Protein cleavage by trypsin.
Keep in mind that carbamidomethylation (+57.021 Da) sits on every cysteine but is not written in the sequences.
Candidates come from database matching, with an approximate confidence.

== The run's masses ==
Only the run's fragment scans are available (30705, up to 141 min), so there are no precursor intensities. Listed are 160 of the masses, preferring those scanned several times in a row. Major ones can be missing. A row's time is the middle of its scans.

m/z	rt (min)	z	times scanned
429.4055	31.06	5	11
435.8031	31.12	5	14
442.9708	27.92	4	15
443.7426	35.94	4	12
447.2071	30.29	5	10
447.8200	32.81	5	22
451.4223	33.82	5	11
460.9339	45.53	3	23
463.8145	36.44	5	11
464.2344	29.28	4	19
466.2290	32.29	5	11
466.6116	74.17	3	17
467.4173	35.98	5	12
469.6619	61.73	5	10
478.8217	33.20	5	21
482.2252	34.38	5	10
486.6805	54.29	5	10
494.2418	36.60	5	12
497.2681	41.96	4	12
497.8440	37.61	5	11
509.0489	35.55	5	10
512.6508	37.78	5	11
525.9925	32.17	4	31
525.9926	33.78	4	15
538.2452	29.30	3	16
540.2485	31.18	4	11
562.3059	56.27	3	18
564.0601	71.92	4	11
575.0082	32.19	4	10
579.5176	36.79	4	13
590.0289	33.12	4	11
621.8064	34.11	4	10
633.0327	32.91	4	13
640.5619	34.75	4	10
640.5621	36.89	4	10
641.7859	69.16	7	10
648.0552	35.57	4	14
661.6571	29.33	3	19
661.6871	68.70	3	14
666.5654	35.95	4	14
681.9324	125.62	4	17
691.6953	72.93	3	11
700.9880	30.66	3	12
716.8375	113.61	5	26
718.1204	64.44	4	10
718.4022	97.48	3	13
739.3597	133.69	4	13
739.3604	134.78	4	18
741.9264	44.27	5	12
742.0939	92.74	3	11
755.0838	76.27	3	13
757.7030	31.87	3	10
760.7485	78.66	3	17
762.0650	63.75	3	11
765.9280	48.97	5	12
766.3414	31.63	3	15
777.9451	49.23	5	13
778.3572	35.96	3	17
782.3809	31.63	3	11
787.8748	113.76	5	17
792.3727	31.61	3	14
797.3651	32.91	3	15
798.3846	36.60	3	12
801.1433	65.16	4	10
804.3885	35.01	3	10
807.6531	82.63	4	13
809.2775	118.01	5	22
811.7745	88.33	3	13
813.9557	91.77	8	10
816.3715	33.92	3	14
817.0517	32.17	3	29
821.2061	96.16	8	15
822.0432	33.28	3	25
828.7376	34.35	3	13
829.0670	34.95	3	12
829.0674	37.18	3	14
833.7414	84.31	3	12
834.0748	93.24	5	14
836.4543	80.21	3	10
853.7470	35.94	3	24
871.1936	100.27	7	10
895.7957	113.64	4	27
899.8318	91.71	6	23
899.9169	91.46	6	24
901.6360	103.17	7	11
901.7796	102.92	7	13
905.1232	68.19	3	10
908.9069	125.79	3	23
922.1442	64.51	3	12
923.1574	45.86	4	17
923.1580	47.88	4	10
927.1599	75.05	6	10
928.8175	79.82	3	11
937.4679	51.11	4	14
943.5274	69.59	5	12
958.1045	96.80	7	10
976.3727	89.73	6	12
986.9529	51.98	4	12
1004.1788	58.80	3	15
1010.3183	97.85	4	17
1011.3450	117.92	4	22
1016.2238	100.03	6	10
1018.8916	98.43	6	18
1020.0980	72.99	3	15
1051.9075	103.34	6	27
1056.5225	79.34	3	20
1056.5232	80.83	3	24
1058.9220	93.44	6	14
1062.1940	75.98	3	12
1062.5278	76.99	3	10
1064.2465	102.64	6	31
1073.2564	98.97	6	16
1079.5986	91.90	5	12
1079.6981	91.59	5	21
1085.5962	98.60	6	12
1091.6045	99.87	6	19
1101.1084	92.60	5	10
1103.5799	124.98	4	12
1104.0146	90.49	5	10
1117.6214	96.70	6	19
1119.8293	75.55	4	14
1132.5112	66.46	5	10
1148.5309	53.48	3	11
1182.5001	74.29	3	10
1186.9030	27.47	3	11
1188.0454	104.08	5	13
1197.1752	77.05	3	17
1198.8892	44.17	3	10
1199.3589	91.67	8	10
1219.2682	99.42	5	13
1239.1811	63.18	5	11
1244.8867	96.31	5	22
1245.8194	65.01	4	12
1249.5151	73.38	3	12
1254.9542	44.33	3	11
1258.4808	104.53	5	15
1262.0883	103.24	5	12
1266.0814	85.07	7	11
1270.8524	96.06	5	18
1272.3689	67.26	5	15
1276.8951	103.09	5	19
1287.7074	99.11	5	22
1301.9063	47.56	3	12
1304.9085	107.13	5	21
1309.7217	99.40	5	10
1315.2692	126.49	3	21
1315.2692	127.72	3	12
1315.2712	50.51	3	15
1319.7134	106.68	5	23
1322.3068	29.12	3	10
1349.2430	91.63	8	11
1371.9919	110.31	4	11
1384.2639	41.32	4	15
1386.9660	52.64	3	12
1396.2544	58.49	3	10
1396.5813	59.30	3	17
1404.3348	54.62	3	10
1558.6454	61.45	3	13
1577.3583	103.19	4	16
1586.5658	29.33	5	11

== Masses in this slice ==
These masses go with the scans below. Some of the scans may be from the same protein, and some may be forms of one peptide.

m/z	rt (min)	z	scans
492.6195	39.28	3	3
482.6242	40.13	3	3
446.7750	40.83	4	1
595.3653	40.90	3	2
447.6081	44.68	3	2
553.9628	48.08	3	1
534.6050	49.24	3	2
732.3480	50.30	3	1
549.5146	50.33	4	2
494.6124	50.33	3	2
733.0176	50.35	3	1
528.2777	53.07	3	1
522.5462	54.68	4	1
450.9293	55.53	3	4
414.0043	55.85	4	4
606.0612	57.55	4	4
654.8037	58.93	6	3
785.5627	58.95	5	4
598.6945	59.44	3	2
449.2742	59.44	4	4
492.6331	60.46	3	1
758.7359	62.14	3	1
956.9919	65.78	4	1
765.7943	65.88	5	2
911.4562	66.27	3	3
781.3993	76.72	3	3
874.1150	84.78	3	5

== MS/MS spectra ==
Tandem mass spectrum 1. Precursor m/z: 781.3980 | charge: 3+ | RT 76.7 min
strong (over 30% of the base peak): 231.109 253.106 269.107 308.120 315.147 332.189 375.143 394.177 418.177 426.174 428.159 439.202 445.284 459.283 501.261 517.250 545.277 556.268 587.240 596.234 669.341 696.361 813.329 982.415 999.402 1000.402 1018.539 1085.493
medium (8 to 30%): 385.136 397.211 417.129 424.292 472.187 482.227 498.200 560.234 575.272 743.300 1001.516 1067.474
Fragment ions: b9+i at 1000.40, b2 at 269.11, b9 at 999.40, y10 at 1018.54, b3-H2O at 308.12, b7 at 813.33, y4 at 445.28, y3 at 332.19, y10-NH3(2+) at 501.26, y10-NH3 at 1001.52
Candidate: HMGWTEAADLIVKGMEGAINAK
Confidence: probable

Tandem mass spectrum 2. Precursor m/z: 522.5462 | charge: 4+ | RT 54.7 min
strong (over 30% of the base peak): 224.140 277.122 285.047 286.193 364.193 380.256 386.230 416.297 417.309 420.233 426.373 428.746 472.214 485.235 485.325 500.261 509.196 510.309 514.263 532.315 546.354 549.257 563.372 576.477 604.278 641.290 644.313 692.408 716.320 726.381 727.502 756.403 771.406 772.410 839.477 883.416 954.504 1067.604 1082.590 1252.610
Fragment ions: y4 at 563.37, y5 at 692.41, y3 at 416.30, b6 at 771.41, y2-NH3 at 286.19
Candidate: KVEERELPELTAEFIKR
Confidence: probable

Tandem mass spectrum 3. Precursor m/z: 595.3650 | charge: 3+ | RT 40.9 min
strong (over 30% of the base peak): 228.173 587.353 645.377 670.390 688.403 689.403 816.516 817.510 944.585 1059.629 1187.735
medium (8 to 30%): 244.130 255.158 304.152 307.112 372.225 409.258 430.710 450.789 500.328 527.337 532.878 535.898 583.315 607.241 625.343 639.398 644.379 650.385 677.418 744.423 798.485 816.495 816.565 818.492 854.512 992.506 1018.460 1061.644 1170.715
Fragment ions: y9 at 1059.63, y8 at 944.59, y5 at 587.35, y6 at 688.40, y6-H2O at 670.39, y7 at 816.50, int KDK at 372.23, y7-H2O at 798.49
Candidate: LLAAEVKDKKTGEILR
Confidence: probable

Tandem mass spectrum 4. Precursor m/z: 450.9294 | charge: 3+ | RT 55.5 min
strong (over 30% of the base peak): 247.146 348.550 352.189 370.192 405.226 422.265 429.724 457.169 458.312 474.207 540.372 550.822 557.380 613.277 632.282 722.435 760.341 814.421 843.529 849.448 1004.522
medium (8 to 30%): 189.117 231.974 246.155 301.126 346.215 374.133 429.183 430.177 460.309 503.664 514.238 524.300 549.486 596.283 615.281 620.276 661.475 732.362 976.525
Fragment ions: y4 at 458.31, y5 at 557.38, int FTR at 405.23, y7-NH3(2+) at 422.27, b4-NH3 at 474.21, y7-NH3 at 843.53, y2 at 246.16, int FVV at 346.22
Candidate: QNFTRFVVLAR
Confidence: probable

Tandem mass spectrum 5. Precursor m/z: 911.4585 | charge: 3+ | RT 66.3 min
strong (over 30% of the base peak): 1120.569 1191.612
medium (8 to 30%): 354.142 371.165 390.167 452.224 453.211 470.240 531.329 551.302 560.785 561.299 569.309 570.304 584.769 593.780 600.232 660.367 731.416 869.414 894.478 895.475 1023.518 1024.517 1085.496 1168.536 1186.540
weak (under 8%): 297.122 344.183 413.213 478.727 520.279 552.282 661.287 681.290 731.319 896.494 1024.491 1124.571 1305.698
Fragment ions: y10 at 1120.57, y11 at 1191.61, b6 at 569.31, b5 at 470.24, y5 at 531.33, y8+i at 895.48, y8 at 894.48, b4-NH3 at 354.14, b5-NH3 at 453.21, b12-H2O at 1168.54, y7 at 731.42, int PEY at 390.17, y6 at 660.37, b9 at 869.41, b11 at 1085.50, b5-H2O at 452.22, y10(2+) at 560.79, b6-H2O at 551.30, b12 at 1186.54, b4 at 371.17, y9 at 1023.52, int ETI at 344.18, b6-NH3 at 552.28, b3-NH3 at 297.12, int PEYAEA at 661.29
Candidate: QNAGVVGQDSETIELAPEYAEAIATR
Confidence: confident

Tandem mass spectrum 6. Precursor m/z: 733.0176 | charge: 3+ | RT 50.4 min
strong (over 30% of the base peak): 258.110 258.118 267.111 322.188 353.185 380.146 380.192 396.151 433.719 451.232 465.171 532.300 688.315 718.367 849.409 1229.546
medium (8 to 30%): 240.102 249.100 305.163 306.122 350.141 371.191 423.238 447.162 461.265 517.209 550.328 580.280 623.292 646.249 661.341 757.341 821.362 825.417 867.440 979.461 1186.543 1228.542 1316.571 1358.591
Fragment ions: y6-NH3 at 718.37, b3-H2O at 353.19, y7-NH3 at 849.41, b2 at 258.11, int ALEH at 451.23, y4-NH3 at 532.30, int LEH at 380.19, int EHE at 396.15, y7(2+) at 433.72, y10-NH3+i at 1229.55, y2 at 322.19, int ESY at 380.15, y3-NH3 at 461.27, b3 at 371.19, b2-H2O at 240.10, y5-NH3 at 661.34, y10(2+) at 623.29, y2-NH3 at 305.16, y10-NH3 at 1228.54, int HESY at 517.21
Candidate: EQLALEHESYEMGEARFR picked at isotope +2
Confidence: probable

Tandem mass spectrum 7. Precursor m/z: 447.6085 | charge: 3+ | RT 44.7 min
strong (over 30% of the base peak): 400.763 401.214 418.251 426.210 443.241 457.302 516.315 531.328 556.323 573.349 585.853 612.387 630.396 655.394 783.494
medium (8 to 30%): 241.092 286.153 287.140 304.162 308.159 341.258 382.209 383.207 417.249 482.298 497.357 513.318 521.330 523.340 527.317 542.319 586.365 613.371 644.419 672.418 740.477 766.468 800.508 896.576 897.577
Fragment ions: y5-NH3 at 655.39, y4-NH3 at 556.32, y7(2+) at 457.30, y6-NH3 at 783.49, y9(2+) at 585.85, y3-NH3 at 443.24, y4 at 573.35, y6(2+) at 400.76, y5 at 672.42, int KVIR at 497.36, y7-NH3 at 896.58, y2 at 304.16, int LKV at 341.26, y2-H2O at 286.15, y8(2+) at 521.33, y6 at 800.51, y2-NH3 at 287.14
Candidate: GLEQLKVIRER
Confidence: confident

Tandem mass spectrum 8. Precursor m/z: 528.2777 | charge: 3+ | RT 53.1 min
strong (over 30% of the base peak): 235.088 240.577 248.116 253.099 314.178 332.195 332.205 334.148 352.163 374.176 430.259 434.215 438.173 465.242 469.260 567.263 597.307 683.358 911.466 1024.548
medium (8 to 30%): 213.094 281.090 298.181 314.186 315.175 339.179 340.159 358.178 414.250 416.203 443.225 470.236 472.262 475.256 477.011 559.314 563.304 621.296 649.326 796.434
Fragment ions: y4 at 469.26, y6 at 683.36, y9 at 1024.55, y3 at 332.20, int DHQG at 438.17, y5-NH3 at 567.26, y8 at 911.47, int VDH at 352.16, y10(2+) at 563.30, y7 at 796.43, y3-H2O at 314.19
Candidate: ASLGETIDIVDHQGK
Confidence: confident

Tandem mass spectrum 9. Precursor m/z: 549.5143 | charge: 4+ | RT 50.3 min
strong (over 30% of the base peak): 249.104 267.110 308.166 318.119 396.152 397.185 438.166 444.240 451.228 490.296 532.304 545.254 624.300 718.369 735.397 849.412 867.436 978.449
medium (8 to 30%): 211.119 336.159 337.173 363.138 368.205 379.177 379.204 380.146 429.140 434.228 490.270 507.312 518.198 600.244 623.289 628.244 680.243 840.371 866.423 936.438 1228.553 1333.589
Fragment ions: y7-NH3 at 849.41, y4-NH3 at 532.30, int EHE at 396.15, y6 at 735.40, int ALEH at 451.23, precursor-NH3(4+) at 545.25, y8-NH3 at 978.45, y6-NH3 at 718.37, int ESY at 380.15, y6(2+) at 368.21, y10-NH3 at 1228.55, y7 at 866.42, y10(2+) at 623.29
Candidate: EQLALEHESYEMGEARFR
Confidence: possible

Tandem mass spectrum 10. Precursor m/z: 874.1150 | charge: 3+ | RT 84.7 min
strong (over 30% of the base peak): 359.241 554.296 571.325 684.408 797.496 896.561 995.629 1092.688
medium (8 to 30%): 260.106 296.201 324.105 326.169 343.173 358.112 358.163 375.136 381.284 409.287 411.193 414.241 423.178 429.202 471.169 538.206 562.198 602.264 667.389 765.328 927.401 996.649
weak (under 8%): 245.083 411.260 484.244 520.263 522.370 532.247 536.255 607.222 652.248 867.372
Fragment ions: y10 at 1092.69, y5 at 571.33, y6 at 684.41, y8 at 896.56, y7 at 797.50, y5-NH3 at 554.30, y9 at 995.63, y3 at 359.24, int CVD at 375.14, int PVV at 296.20, int LPVV at 409.29, int LED at 358.16, b4 at 429.20, int YC at 324.11, y6-NH3 at 667.39, b4-H2O at 411.19, b8 at 927.40, int PVVLL at 522.37
Candidate: ALEDMGFYCVDNLPVVLLPDLAR
Confidence: probable

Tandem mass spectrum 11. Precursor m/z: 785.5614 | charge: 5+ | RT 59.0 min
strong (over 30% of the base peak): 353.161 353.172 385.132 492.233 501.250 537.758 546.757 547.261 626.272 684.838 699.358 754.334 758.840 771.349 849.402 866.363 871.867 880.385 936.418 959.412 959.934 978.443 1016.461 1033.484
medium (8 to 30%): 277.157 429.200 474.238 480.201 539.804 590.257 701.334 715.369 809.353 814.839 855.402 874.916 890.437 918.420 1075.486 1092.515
Fragment ions: b7 at 771.35, y7-NH3 at 849.40, b7-NH3 at 754.33, b13(2+) at 758.84, b15(2+) at 880.39, y9-H2O(2+) at 537.76, int CHS at 385.13, y9(2+) at 546.76, b15-NH3(2+) at 871.87, b5-NH3 at 492.23, y11(2+) at 684.84, int HSLY at 501.25, b4 at 353.16, y8-NH3 at 978.44, int LY at 277.16, y9-NH3 at 1075.49, a8 at 890.44, y9 at 1092.52, b12(2+) at 701.33, b14-NH3(2+) at 814.84, b8 at 918.42
Candidate: GAHSRFDFPDRDDENWLCHSLYLPESESMTRR
Confidence: possible

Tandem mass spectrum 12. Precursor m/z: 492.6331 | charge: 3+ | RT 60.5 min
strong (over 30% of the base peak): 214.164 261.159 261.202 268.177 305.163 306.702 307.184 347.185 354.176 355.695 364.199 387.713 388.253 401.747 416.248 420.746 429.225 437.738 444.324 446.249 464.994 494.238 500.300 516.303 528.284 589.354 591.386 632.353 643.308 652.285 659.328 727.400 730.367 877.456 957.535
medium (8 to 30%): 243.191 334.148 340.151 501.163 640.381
Fragment ions: b5 at 659.33, b3 at 416.25, y4 at 444.32, y5 at 591.39, a3 at 388.25
Candidate: MRKQDIIFAILK
Confidence: probable

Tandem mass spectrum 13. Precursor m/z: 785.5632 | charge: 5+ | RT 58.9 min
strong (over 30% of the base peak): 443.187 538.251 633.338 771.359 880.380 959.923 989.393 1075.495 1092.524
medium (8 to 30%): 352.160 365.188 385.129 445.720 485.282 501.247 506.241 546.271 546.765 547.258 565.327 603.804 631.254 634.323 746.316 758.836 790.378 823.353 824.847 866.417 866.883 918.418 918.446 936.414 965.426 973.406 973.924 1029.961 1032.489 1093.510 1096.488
Fragment ions: b7 at 771.36, y9-NH3(2+) at 538.25, b15(2+) at 880.38, y9 at 1092.52, y9-NH3 at 1075.50, b14(2+) at 823.35, y7 at 866.42, b16(2+) at 973.41, b13(2+) at 758.84, b8 at 918.42, int CHS at 385.13, y4-NH3 at 546.27, b17(2+) at 1029.96, y9(2+) at 546.77, int HSLY at 501.25, int SRFD at 506.24
Candidate: GAHSRFDFPDRDDENWLCHSLYLPESESMTRR
Confidence: probable

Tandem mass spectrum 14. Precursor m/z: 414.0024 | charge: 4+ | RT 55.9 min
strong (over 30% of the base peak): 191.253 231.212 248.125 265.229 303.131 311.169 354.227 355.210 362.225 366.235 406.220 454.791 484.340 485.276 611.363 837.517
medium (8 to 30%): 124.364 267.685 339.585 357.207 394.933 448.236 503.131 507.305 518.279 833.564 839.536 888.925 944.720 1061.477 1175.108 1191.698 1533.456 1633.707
Fragment ions: y3 at 355.21, y8(2+) at 454.79, b4 at 485.28, y7 at 837.52, y5 at 611.36, int LKQH at 507.31
Candidate: KQDIIFAILKQHAK
Confidence: probable

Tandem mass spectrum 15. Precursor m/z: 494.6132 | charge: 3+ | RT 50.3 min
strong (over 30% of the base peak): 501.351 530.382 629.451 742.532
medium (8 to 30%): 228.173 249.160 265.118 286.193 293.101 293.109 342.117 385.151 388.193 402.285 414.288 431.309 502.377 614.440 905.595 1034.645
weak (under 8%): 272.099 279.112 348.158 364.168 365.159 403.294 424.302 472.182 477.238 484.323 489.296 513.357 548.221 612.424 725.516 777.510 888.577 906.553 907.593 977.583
Fragment ions: y5 at 629.45, y4 at 530.38, y6 at 742.53, y3 at 431.31, y7 at 905.60, y3-NH3 at 414.29, y8 at 1034.65, y2-NH3 at 286.19, int VK at 228.17, y6-NH3 at 725.52, int FAE at 348.16, int AEYI at 477.24, y4-NH3 at 513.36, y5-NH3 at 612.42, y7-NH3 at 888.58
Candidate: DGGFAEYIVVKRK
Confidence: confident

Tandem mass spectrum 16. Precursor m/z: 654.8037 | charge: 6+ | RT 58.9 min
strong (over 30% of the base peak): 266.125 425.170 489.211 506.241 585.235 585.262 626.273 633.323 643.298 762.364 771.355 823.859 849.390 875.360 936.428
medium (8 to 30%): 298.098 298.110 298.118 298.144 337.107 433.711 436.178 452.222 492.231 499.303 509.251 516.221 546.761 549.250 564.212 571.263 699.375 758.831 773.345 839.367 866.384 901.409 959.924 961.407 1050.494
The same neutral mass as scan 13, at another charge and at about the same time. Recurring here: scan 13's b7, b13(2+) and y9(2+).
Fragment ions: b7 at 771.36, b3 at 266.13, y7-NH3 at 849.39, y6-NH3 at 762.36, y9(2+) at 546.76, b13(2+) at 758.83, y7(2+) at 433.71, b5-NH3 at 492.23
Candidate: GAHSRFDFPDRDDENWLCHSLYLPESESMTRR
Confidence: possible

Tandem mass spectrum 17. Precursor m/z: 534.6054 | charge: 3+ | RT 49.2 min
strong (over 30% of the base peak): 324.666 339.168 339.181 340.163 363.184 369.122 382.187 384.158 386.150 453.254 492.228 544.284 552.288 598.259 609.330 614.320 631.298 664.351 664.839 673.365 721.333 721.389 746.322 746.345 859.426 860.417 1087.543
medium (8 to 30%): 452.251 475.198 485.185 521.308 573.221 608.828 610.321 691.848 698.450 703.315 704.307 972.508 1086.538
Fragment ions: y4 at 492.23, y3 at 363.18, y5-NH3 at 631.30, y6-NH3 at 746.32, y9(2+) at 552.29, y7-NH3 at 859.43, y5(2+) at 324.67, b3-NH3 at 369.12, y12(2+) at 721.39, y11-NH3(2+) at 664.35, y6(2+) at 382.19, b3 at 386.15, y4-NH3 at 475.20, y9-NH3 at 1086.54, y8-NH3 at 972.51, y10(2+) at 608.83
Candidate: CPQINLIDREGMR
Confidence: confident

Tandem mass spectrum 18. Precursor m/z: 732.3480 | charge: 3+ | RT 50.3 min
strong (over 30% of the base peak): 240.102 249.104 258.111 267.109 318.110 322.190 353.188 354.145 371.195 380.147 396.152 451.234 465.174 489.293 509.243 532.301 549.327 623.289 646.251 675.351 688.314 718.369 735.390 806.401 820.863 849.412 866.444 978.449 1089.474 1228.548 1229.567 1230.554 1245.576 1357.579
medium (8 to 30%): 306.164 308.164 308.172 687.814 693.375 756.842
Fragment ions: int EH at 267.11, b3-H2O at 353.19, y8-NH3 at 978.45, y10(2+) at 623.29, y6-NH3 at 718.37, b2 at 258.11, y4 at 549.33, b2-H2O at 240.10, int EHE at 396.15, y11-NH3 at 1357.58, int ALEH at 451.23, int HES at 354.15, b3 at 371.20, y7 at 866.44, y4-NH3 at 532.30, y7-NH3 at 849.41, int ESY at 380.15, y10 at 1245.58, y11(2+)+i at 688.31, y10-NH3 at 1228.55, y2 at 322.19, y13(2+) at 820.86, y6 at 735.39, y11(2+) at 687.81
Candidate: EQLALEHESYEMGEARFR
Confidence: confident

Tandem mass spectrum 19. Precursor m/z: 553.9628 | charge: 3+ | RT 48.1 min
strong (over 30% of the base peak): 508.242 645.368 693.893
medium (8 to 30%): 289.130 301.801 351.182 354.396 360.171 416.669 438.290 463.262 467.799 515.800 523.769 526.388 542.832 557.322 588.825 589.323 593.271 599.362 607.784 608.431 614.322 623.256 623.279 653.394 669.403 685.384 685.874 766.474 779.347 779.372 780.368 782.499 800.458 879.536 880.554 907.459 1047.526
Fragment ions: y4 at 508.24, y11(2+) at 645.37, y12(2+) at 693.89, y2-NH3 at 289.13, y8 at 907.46, y10(2+)+i at 589.32, y12-NH3(2+) at 685.38, y10(2+) at 588.83, int PLIRK at 608.43, y9-NH3(2+) at 523.77, y3-NH3 at 360.17
Candidate: SGEPLIRKGVDMAMR
Confidence: confident

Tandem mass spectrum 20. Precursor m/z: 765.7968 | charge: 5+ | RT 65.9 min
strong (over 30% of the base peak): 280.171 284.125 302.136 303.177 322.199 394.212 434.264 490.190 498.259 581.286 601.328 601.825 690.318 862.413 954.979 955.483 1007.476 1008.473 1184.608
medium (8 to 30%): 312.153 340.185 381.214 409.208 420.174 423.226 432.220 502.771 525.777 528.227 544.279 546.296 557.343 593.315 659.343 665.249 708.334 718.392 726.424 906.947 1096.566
Fragment ions: y3 at 303.18, y17(2+)+i at 955.48, int TAE at 302.14, int GEP at 284.13, int PVTEA at 498.26, y11(2+)+i at 601.83, y11(2+) at 601.33, y17(2+) at 954.98, b6-H2O at 690.32, y15-NH3(2+) at 862.41, b9 at 1007.48, y11-NH3 at 1184.61, y7 at 718.39, b13-H2O(2+) at 708.33, y5 at 546.30, b5-NH3 at 528.23
Candidate: KTAEDYLGEPVTEAVITVPAYFNDAQRQATKDAGR
Confidence: possible

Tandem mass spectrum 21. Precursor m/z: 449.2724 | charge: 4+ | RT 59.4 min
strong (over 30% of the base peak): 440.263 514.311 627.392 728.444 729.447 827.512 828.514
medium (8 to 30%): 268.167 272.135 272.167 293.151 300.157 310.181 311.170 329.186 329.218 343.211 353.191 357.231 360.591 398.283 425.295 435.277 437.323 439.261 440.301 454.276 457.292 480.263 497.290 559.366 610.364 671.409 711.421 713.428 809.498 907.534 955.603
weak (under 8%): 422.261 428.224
Fragment ions: y5 at 514.31, y8+i at 828.51, y8 at 827.51, y7 at 728.44, y4-NH3 at 440.26, y6 at 627.39, y4 at 457.29, y5-NH3 at 497.29, y9 at 955.60, int LAD at 300.16, y6-NH3 at 610.36, y3-NH3 at 343.21, y7-NH3 at 711.42, y8-H2O at 809.50, int KVT at 329.22, int LGP at 268.17
Candidate: GVNVLADAVKVTLGPKGR
Confidence: probable

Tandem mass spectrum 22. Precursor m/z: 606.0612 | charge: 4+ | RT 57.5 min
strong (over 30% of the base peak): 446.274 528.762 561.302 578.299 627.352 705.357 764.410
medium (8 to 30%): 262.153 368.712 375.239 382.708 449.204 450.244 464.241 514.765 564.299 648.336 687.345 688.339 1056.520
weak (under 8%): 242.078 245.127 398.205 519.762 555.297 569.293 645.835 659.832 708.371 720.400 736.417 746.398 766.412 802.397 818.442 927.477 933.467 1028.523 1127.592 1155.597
Fragment ions: b8(2+) at 528.76, y7 at 705.36, y4 at 446.27, b6 at 764.41, b5 at 627.35, y5 at 561.30, b9(2+) at 578.30, y6 at 648.34, b11(2+) at 688.34, b6(2+) at 382.71, b7(2+) at 464.24, b8 at 1056.52, y3 at 375.24, y7-H2O at 687.35, int EVYG at 449.20, y2 at 262.15, b13(2+) at 802.40, a6 at 736.42, y8 at 818.44, b7 at 927.48, a8 at 1028.52, b9 at 1155.60, y9 at 933.47, b6-H2O at 746.40, a9 at 1127.59, b8-H2O(2+) at 519.76, b9-H2O(2+) at 569.29, b10(2+) at 659.83, y2-NH3 at 245.13
Candidate: LLREDHYEVYGLDIGSDAISR
Confidence: confident

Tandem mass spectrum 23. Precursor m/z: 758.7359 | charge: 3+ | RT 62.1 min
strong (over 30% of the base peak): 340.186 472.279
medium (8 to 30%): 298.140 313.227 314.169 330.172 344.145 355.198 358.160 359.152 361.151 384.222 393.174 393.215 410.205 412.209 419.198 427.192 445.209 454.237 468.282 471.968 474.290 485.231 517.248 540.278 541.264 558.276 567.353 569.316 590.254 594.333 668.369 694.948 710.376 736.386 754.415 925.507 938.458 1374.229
Fragment ions: nothing assigned
Candidate: unidentified

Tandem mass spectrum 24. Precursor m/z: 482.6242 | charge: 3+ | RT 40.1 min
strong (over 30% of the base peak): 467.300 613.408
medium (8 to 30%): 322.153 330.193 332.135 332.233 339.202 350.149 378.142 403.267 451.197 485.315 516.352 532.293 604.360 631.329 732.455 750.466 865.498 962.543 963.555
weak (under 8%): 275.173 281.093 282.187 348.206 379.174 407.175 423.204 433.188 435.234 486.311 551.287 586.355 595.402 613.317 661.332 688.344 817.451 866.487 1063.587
Fragment ions: y6 at 613.41, int PLAGK at 467.30, int PDH at 350.15, y4 at 403.27, y7 at 750.47, int TPDH at 451.20, y5 at 516.35, y9 at 962.54, int PLAG at 339.20, y3 at 332.23, y8 at 865.50, y10(2+) at 532.29, int HPL at 348.21, y10 at 1063.59
Candidate: AIVVTPDHPLAGKK
Confidence: confident

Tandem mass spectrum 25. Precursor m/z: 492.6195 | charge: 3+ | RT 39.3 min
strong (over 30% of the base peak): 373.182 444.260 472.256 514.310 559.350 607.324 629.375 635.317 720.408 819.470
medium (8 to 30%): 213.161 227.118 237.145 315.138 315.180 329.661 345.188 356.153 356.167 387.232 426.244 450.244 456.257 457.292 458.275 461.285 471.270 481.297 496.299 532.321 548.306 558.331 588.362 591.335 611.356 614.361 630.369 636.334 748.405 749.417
Fragment ions: a5 at 607.32, a6 at 720.41, a4 at 444.26, b3 at 373.18, y6 at 629.38, b4 at 472.26, b5 at 635.32, a3 at 345.19, b6 at 748.41, y5 at 558.33, y4 at 457.29, b3-NH3 at 356.15, b2-NH3 at 227.12, int TGR at 315.18, y6-H2O at 611.36
Candidate: SREVYIVATGRKP
Confidence: confident

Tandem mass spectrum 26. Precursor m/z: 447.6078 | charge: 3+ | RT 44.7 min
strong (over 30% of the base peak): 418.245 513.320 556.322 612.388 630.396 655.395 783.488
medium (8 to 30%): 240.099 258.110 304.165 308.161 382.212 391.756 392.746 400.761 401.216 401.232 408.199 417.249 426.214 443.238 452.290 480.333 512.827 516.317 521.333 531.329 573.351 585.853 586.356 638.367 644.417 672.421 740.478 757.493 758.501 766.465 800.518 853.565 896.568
Same precursor as scan 7 and at about the same time. The peaks in common include scan 7's y2, y4, y5, y6, y6(2+), y8(2+) and y9(2+).
Fragment ions: y5-NH3 at 655.40, y4-NH3 at 556.32, y6-NH3 at 783.49, y3-NH3 at 443.24, y4 at 573.35, y2 at 304.17, y6(2+) at 400.76, y5 at 672.42, y6 at 800.52, y8-NH3(2+) at 512.83, y7-NH3 at 896.57, y8(2+) at 521.33, y9(2+)+i at 586.36, int EQ at 258.11, y9(2+) at 585.85, int EQ-H2O at 240.10, y6-H2O(2+) at 391.76
Candidate: GLEQLKVIRER
Confidence: confident

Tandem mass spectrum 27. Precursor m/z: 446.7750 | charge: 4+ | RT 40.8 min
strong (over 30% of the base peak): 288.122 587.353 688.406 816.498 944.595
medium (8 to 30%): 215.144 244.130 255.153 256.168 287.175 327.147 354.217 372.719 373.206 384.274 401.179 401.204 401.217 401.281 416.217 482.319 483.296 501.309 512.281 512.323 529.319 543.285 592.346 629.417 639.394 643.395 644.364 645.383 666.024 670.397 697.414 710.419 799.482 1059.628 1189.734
The same neutral mass as scan 3, at another charge and at about the same time. Recurring here: scan 3's y5, y6, y7, y8 and y9.
Fragment ions: y5 at 587.35, y6 at 688.41, y7 at 816.50, int TGE at 288.12, y8 at 944.60, y9 at 1059.63, y6-H2O at 670.40, int KD at 244.13, y3 at 401.28, int KTG at 287.18, y4-H2O at 512.32, y7-NH3 at 799.48, int LAA at 256.17, int KTGE at 416.22, int TGEI at 401.20
Candidate: LLAAEVKDKKTGEILR
Confidence: probable

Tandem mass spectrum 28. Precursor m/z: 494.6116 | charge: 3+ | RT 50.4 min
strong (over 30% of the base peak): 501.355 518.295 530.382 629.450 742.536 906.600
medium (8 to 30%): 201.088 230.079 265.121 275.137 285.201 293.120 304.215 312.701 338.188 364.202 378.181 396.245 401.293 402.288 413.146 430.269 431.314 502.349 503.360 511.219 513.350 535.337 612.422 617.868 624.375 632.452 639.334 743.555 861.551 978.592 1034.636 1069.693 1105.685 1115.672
Same precursor as scan 15 and at about the same time. The peaks in common include scan 15's y3, y4, y5, y6 and y8.
Fragment ions: y5 at 629.45, y6 at 742.54, y4 at 530.38, y8 at 1034.64, y3 at 431.31, b3 at 230.08, y9 at 1105.69, y4-NH3 at 513.35, y10-H2O(2+) at 617.87, y5-NH3 at 612.42
Candidate: DGGFAEYIVVKRK
Confidence: confident

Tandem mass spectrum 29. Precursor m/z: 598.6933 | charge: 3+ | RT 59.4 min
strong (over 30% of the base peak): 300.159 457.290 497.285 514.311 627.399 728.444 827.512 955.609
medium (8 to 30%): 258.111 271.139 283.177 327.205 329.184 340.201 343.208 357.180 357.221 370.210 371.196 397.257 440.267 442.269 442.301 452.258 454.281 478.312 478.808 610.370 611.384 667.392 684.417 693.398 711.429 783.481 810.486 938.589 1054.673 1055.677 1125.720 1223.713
The same neutral mass as scan 21, at another charge and at about the same time. Recurring here: scan 21's y4, y5, y6, y7, y8 and y9.
Fragment ions: y7 at 728.44, y8 at 827.51, y9 at 955.61, y5 at 514.31, y6 at 627.40, y5-NH3 at 497.29, int LAD at 300.16, y4 at 457.29, int ADA at 258.11, int LADA at 371.20, y4-NH3 at 440.27, y11 at 1125.72, int ADAV at 357.18, b17(2+) at 810.49, int GPK at 283.18, y6-NH3 at 610.37, y9-NH3 at 938.59, y10+i at 1055.68, b3 at 271.14, y3-NH3 at 343.21, b4 at 370.21, int GPKG at 340.20, y10 at 1054.67, y9(2+) at 478.31, int NVL at 327.21, y12-NH3 at 1223.71, int KVTL at 442.30
Candidate: GVNVLADAVKVTLGPKGR
Confidence: confident

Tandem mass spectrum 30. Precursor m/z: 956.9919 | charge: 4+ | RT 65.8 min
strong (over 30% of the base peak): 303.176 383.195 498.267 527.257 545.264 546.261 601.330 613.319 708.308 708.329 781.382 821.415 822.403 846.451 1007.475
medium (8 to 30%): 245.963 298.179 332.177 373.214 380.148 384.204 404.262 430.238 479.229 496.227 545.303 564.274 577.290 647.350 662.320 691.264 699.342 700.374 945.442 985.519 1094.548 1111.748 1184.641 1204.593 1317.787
Fragment ions: y11(2+) at 601.33, b9 at 1007.48, y3 at 303.18, b7 at 821.42, int GEPV at 383.20, y8 at 846.45, b6 at 708.33, b5 at 545.26, int PAYFND at 708.31, b5-H2O at 527.26, int AYFN at 496.23, y9-NH3 at 985.52, b4 at 430.24, y11-NH3 at 1184.64, y6 at 647.35, int PVT at 298.18, y7-H2O at 700.37
Candidate: KTAEDYLGEPVTEAVITVPAYFNDAQRQATKDAGR
Confidence: probable

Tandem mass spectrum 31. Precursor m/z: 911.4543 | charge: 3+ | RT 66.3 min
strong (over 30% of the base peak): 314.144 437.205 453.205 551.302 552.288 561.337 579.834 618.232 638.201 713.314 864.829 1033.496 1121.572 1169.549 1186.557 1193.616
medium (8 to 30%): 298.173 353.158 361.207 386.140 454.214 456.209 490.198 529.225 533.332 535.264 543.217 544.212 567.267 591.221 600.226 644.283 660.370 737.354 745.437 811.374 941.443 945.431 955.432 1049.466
Fragment ions: b6-NH3 at 552.29, b6-H2O at 551.30, b5-NH3 at 453.21, b12 at 1186.56, b3 at 314.14, b8-NH3 at 737.35, b4-H2O at 353.16, y6 at 660.37
Candidate: QNAGVVGQDSETIELAPEYAEAIATR
Confidence: possible

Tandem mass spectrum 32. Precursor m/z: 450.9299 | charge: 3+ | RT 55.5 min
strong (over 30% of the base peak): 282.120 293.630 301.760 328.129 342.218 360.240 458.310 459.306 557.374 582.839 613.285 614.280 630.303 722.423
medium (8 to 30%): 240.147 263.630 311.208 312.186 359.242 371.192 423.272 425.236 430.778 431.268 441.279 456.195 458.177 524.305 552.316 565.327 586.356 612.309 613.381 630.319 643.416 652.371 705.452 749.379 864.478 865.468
Fragment ions: y4 at 458.31, y3-NH3 at 342.22, b5-NH3 at 630.30, y5 at 557.37, y3 at 359.24, y7(2+) at 430.78, y4-NH3 at 441.28
Candidate: QNFTRFVVLAR
Confidence: probable

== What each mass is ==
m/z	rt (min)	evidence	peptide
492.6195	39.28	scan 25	SREVYIVATGRKP
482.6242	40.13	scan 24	AIVVTPDHPLAGKK
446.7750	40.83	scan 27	LLAAEVKDKKTGEILR
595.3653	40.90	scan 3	LLAAEVKDKKTGEILR
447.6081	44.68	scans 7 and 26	GLEQLKVIRER
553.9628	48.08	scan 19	SGEPLIRKGVDMAMR
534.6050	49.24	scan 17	CPQINLIDREGMR
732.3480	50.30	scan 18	EQLALEHESYEMGEARFR
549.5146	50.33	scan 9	EQLALEHESYEMGEARFR (uncertain)
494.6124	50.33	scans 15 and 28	DGGFAEYIVVKRK
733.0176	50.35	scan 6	EQLALEHESYEMGEARFR picked at isotope +2
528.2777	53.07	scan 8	ASLGETIDIVDHQGK
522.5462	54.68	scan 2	KVEERELPELTAEFIKR
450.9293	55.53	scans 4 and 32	QNFTRFVVLAR
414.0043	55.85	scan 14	KQDIIFAILKQHAK
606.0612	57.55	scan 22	LLREDHYEVYGLDIGSDAISR
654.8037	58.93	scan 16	GAHSRFDFPDRDDENWLCHSLYLPESESMTRR (uncertain)
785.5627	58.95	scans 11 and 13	GAHSRFDFPDRDDENWLCHSLYLPESESMTRR
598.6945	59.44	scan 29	GVNVLADAVKVTLGPKGR
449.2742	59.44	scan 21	GVNVLADAVKVTLGPKGR
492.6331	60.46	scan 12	MRKQDIIFAILK
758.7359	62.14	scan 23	not assigned
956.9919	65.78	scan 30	KTAEDYLGEPVTEAVITVPAYFNDAQRQATKDAGR
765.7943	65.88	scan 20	KTAEDYLGEPVTEAVITVPAYFNDAQRQATKDAGR (uncertain)
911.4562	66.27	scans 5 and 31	QNAGVVGQDSETIELAPEYAEAIATR
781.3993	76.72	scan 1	HMGWTEAADLIVKGMEGAINAK
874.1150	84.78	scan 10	ALEDMGFYCVDNLPVVLLPDLAR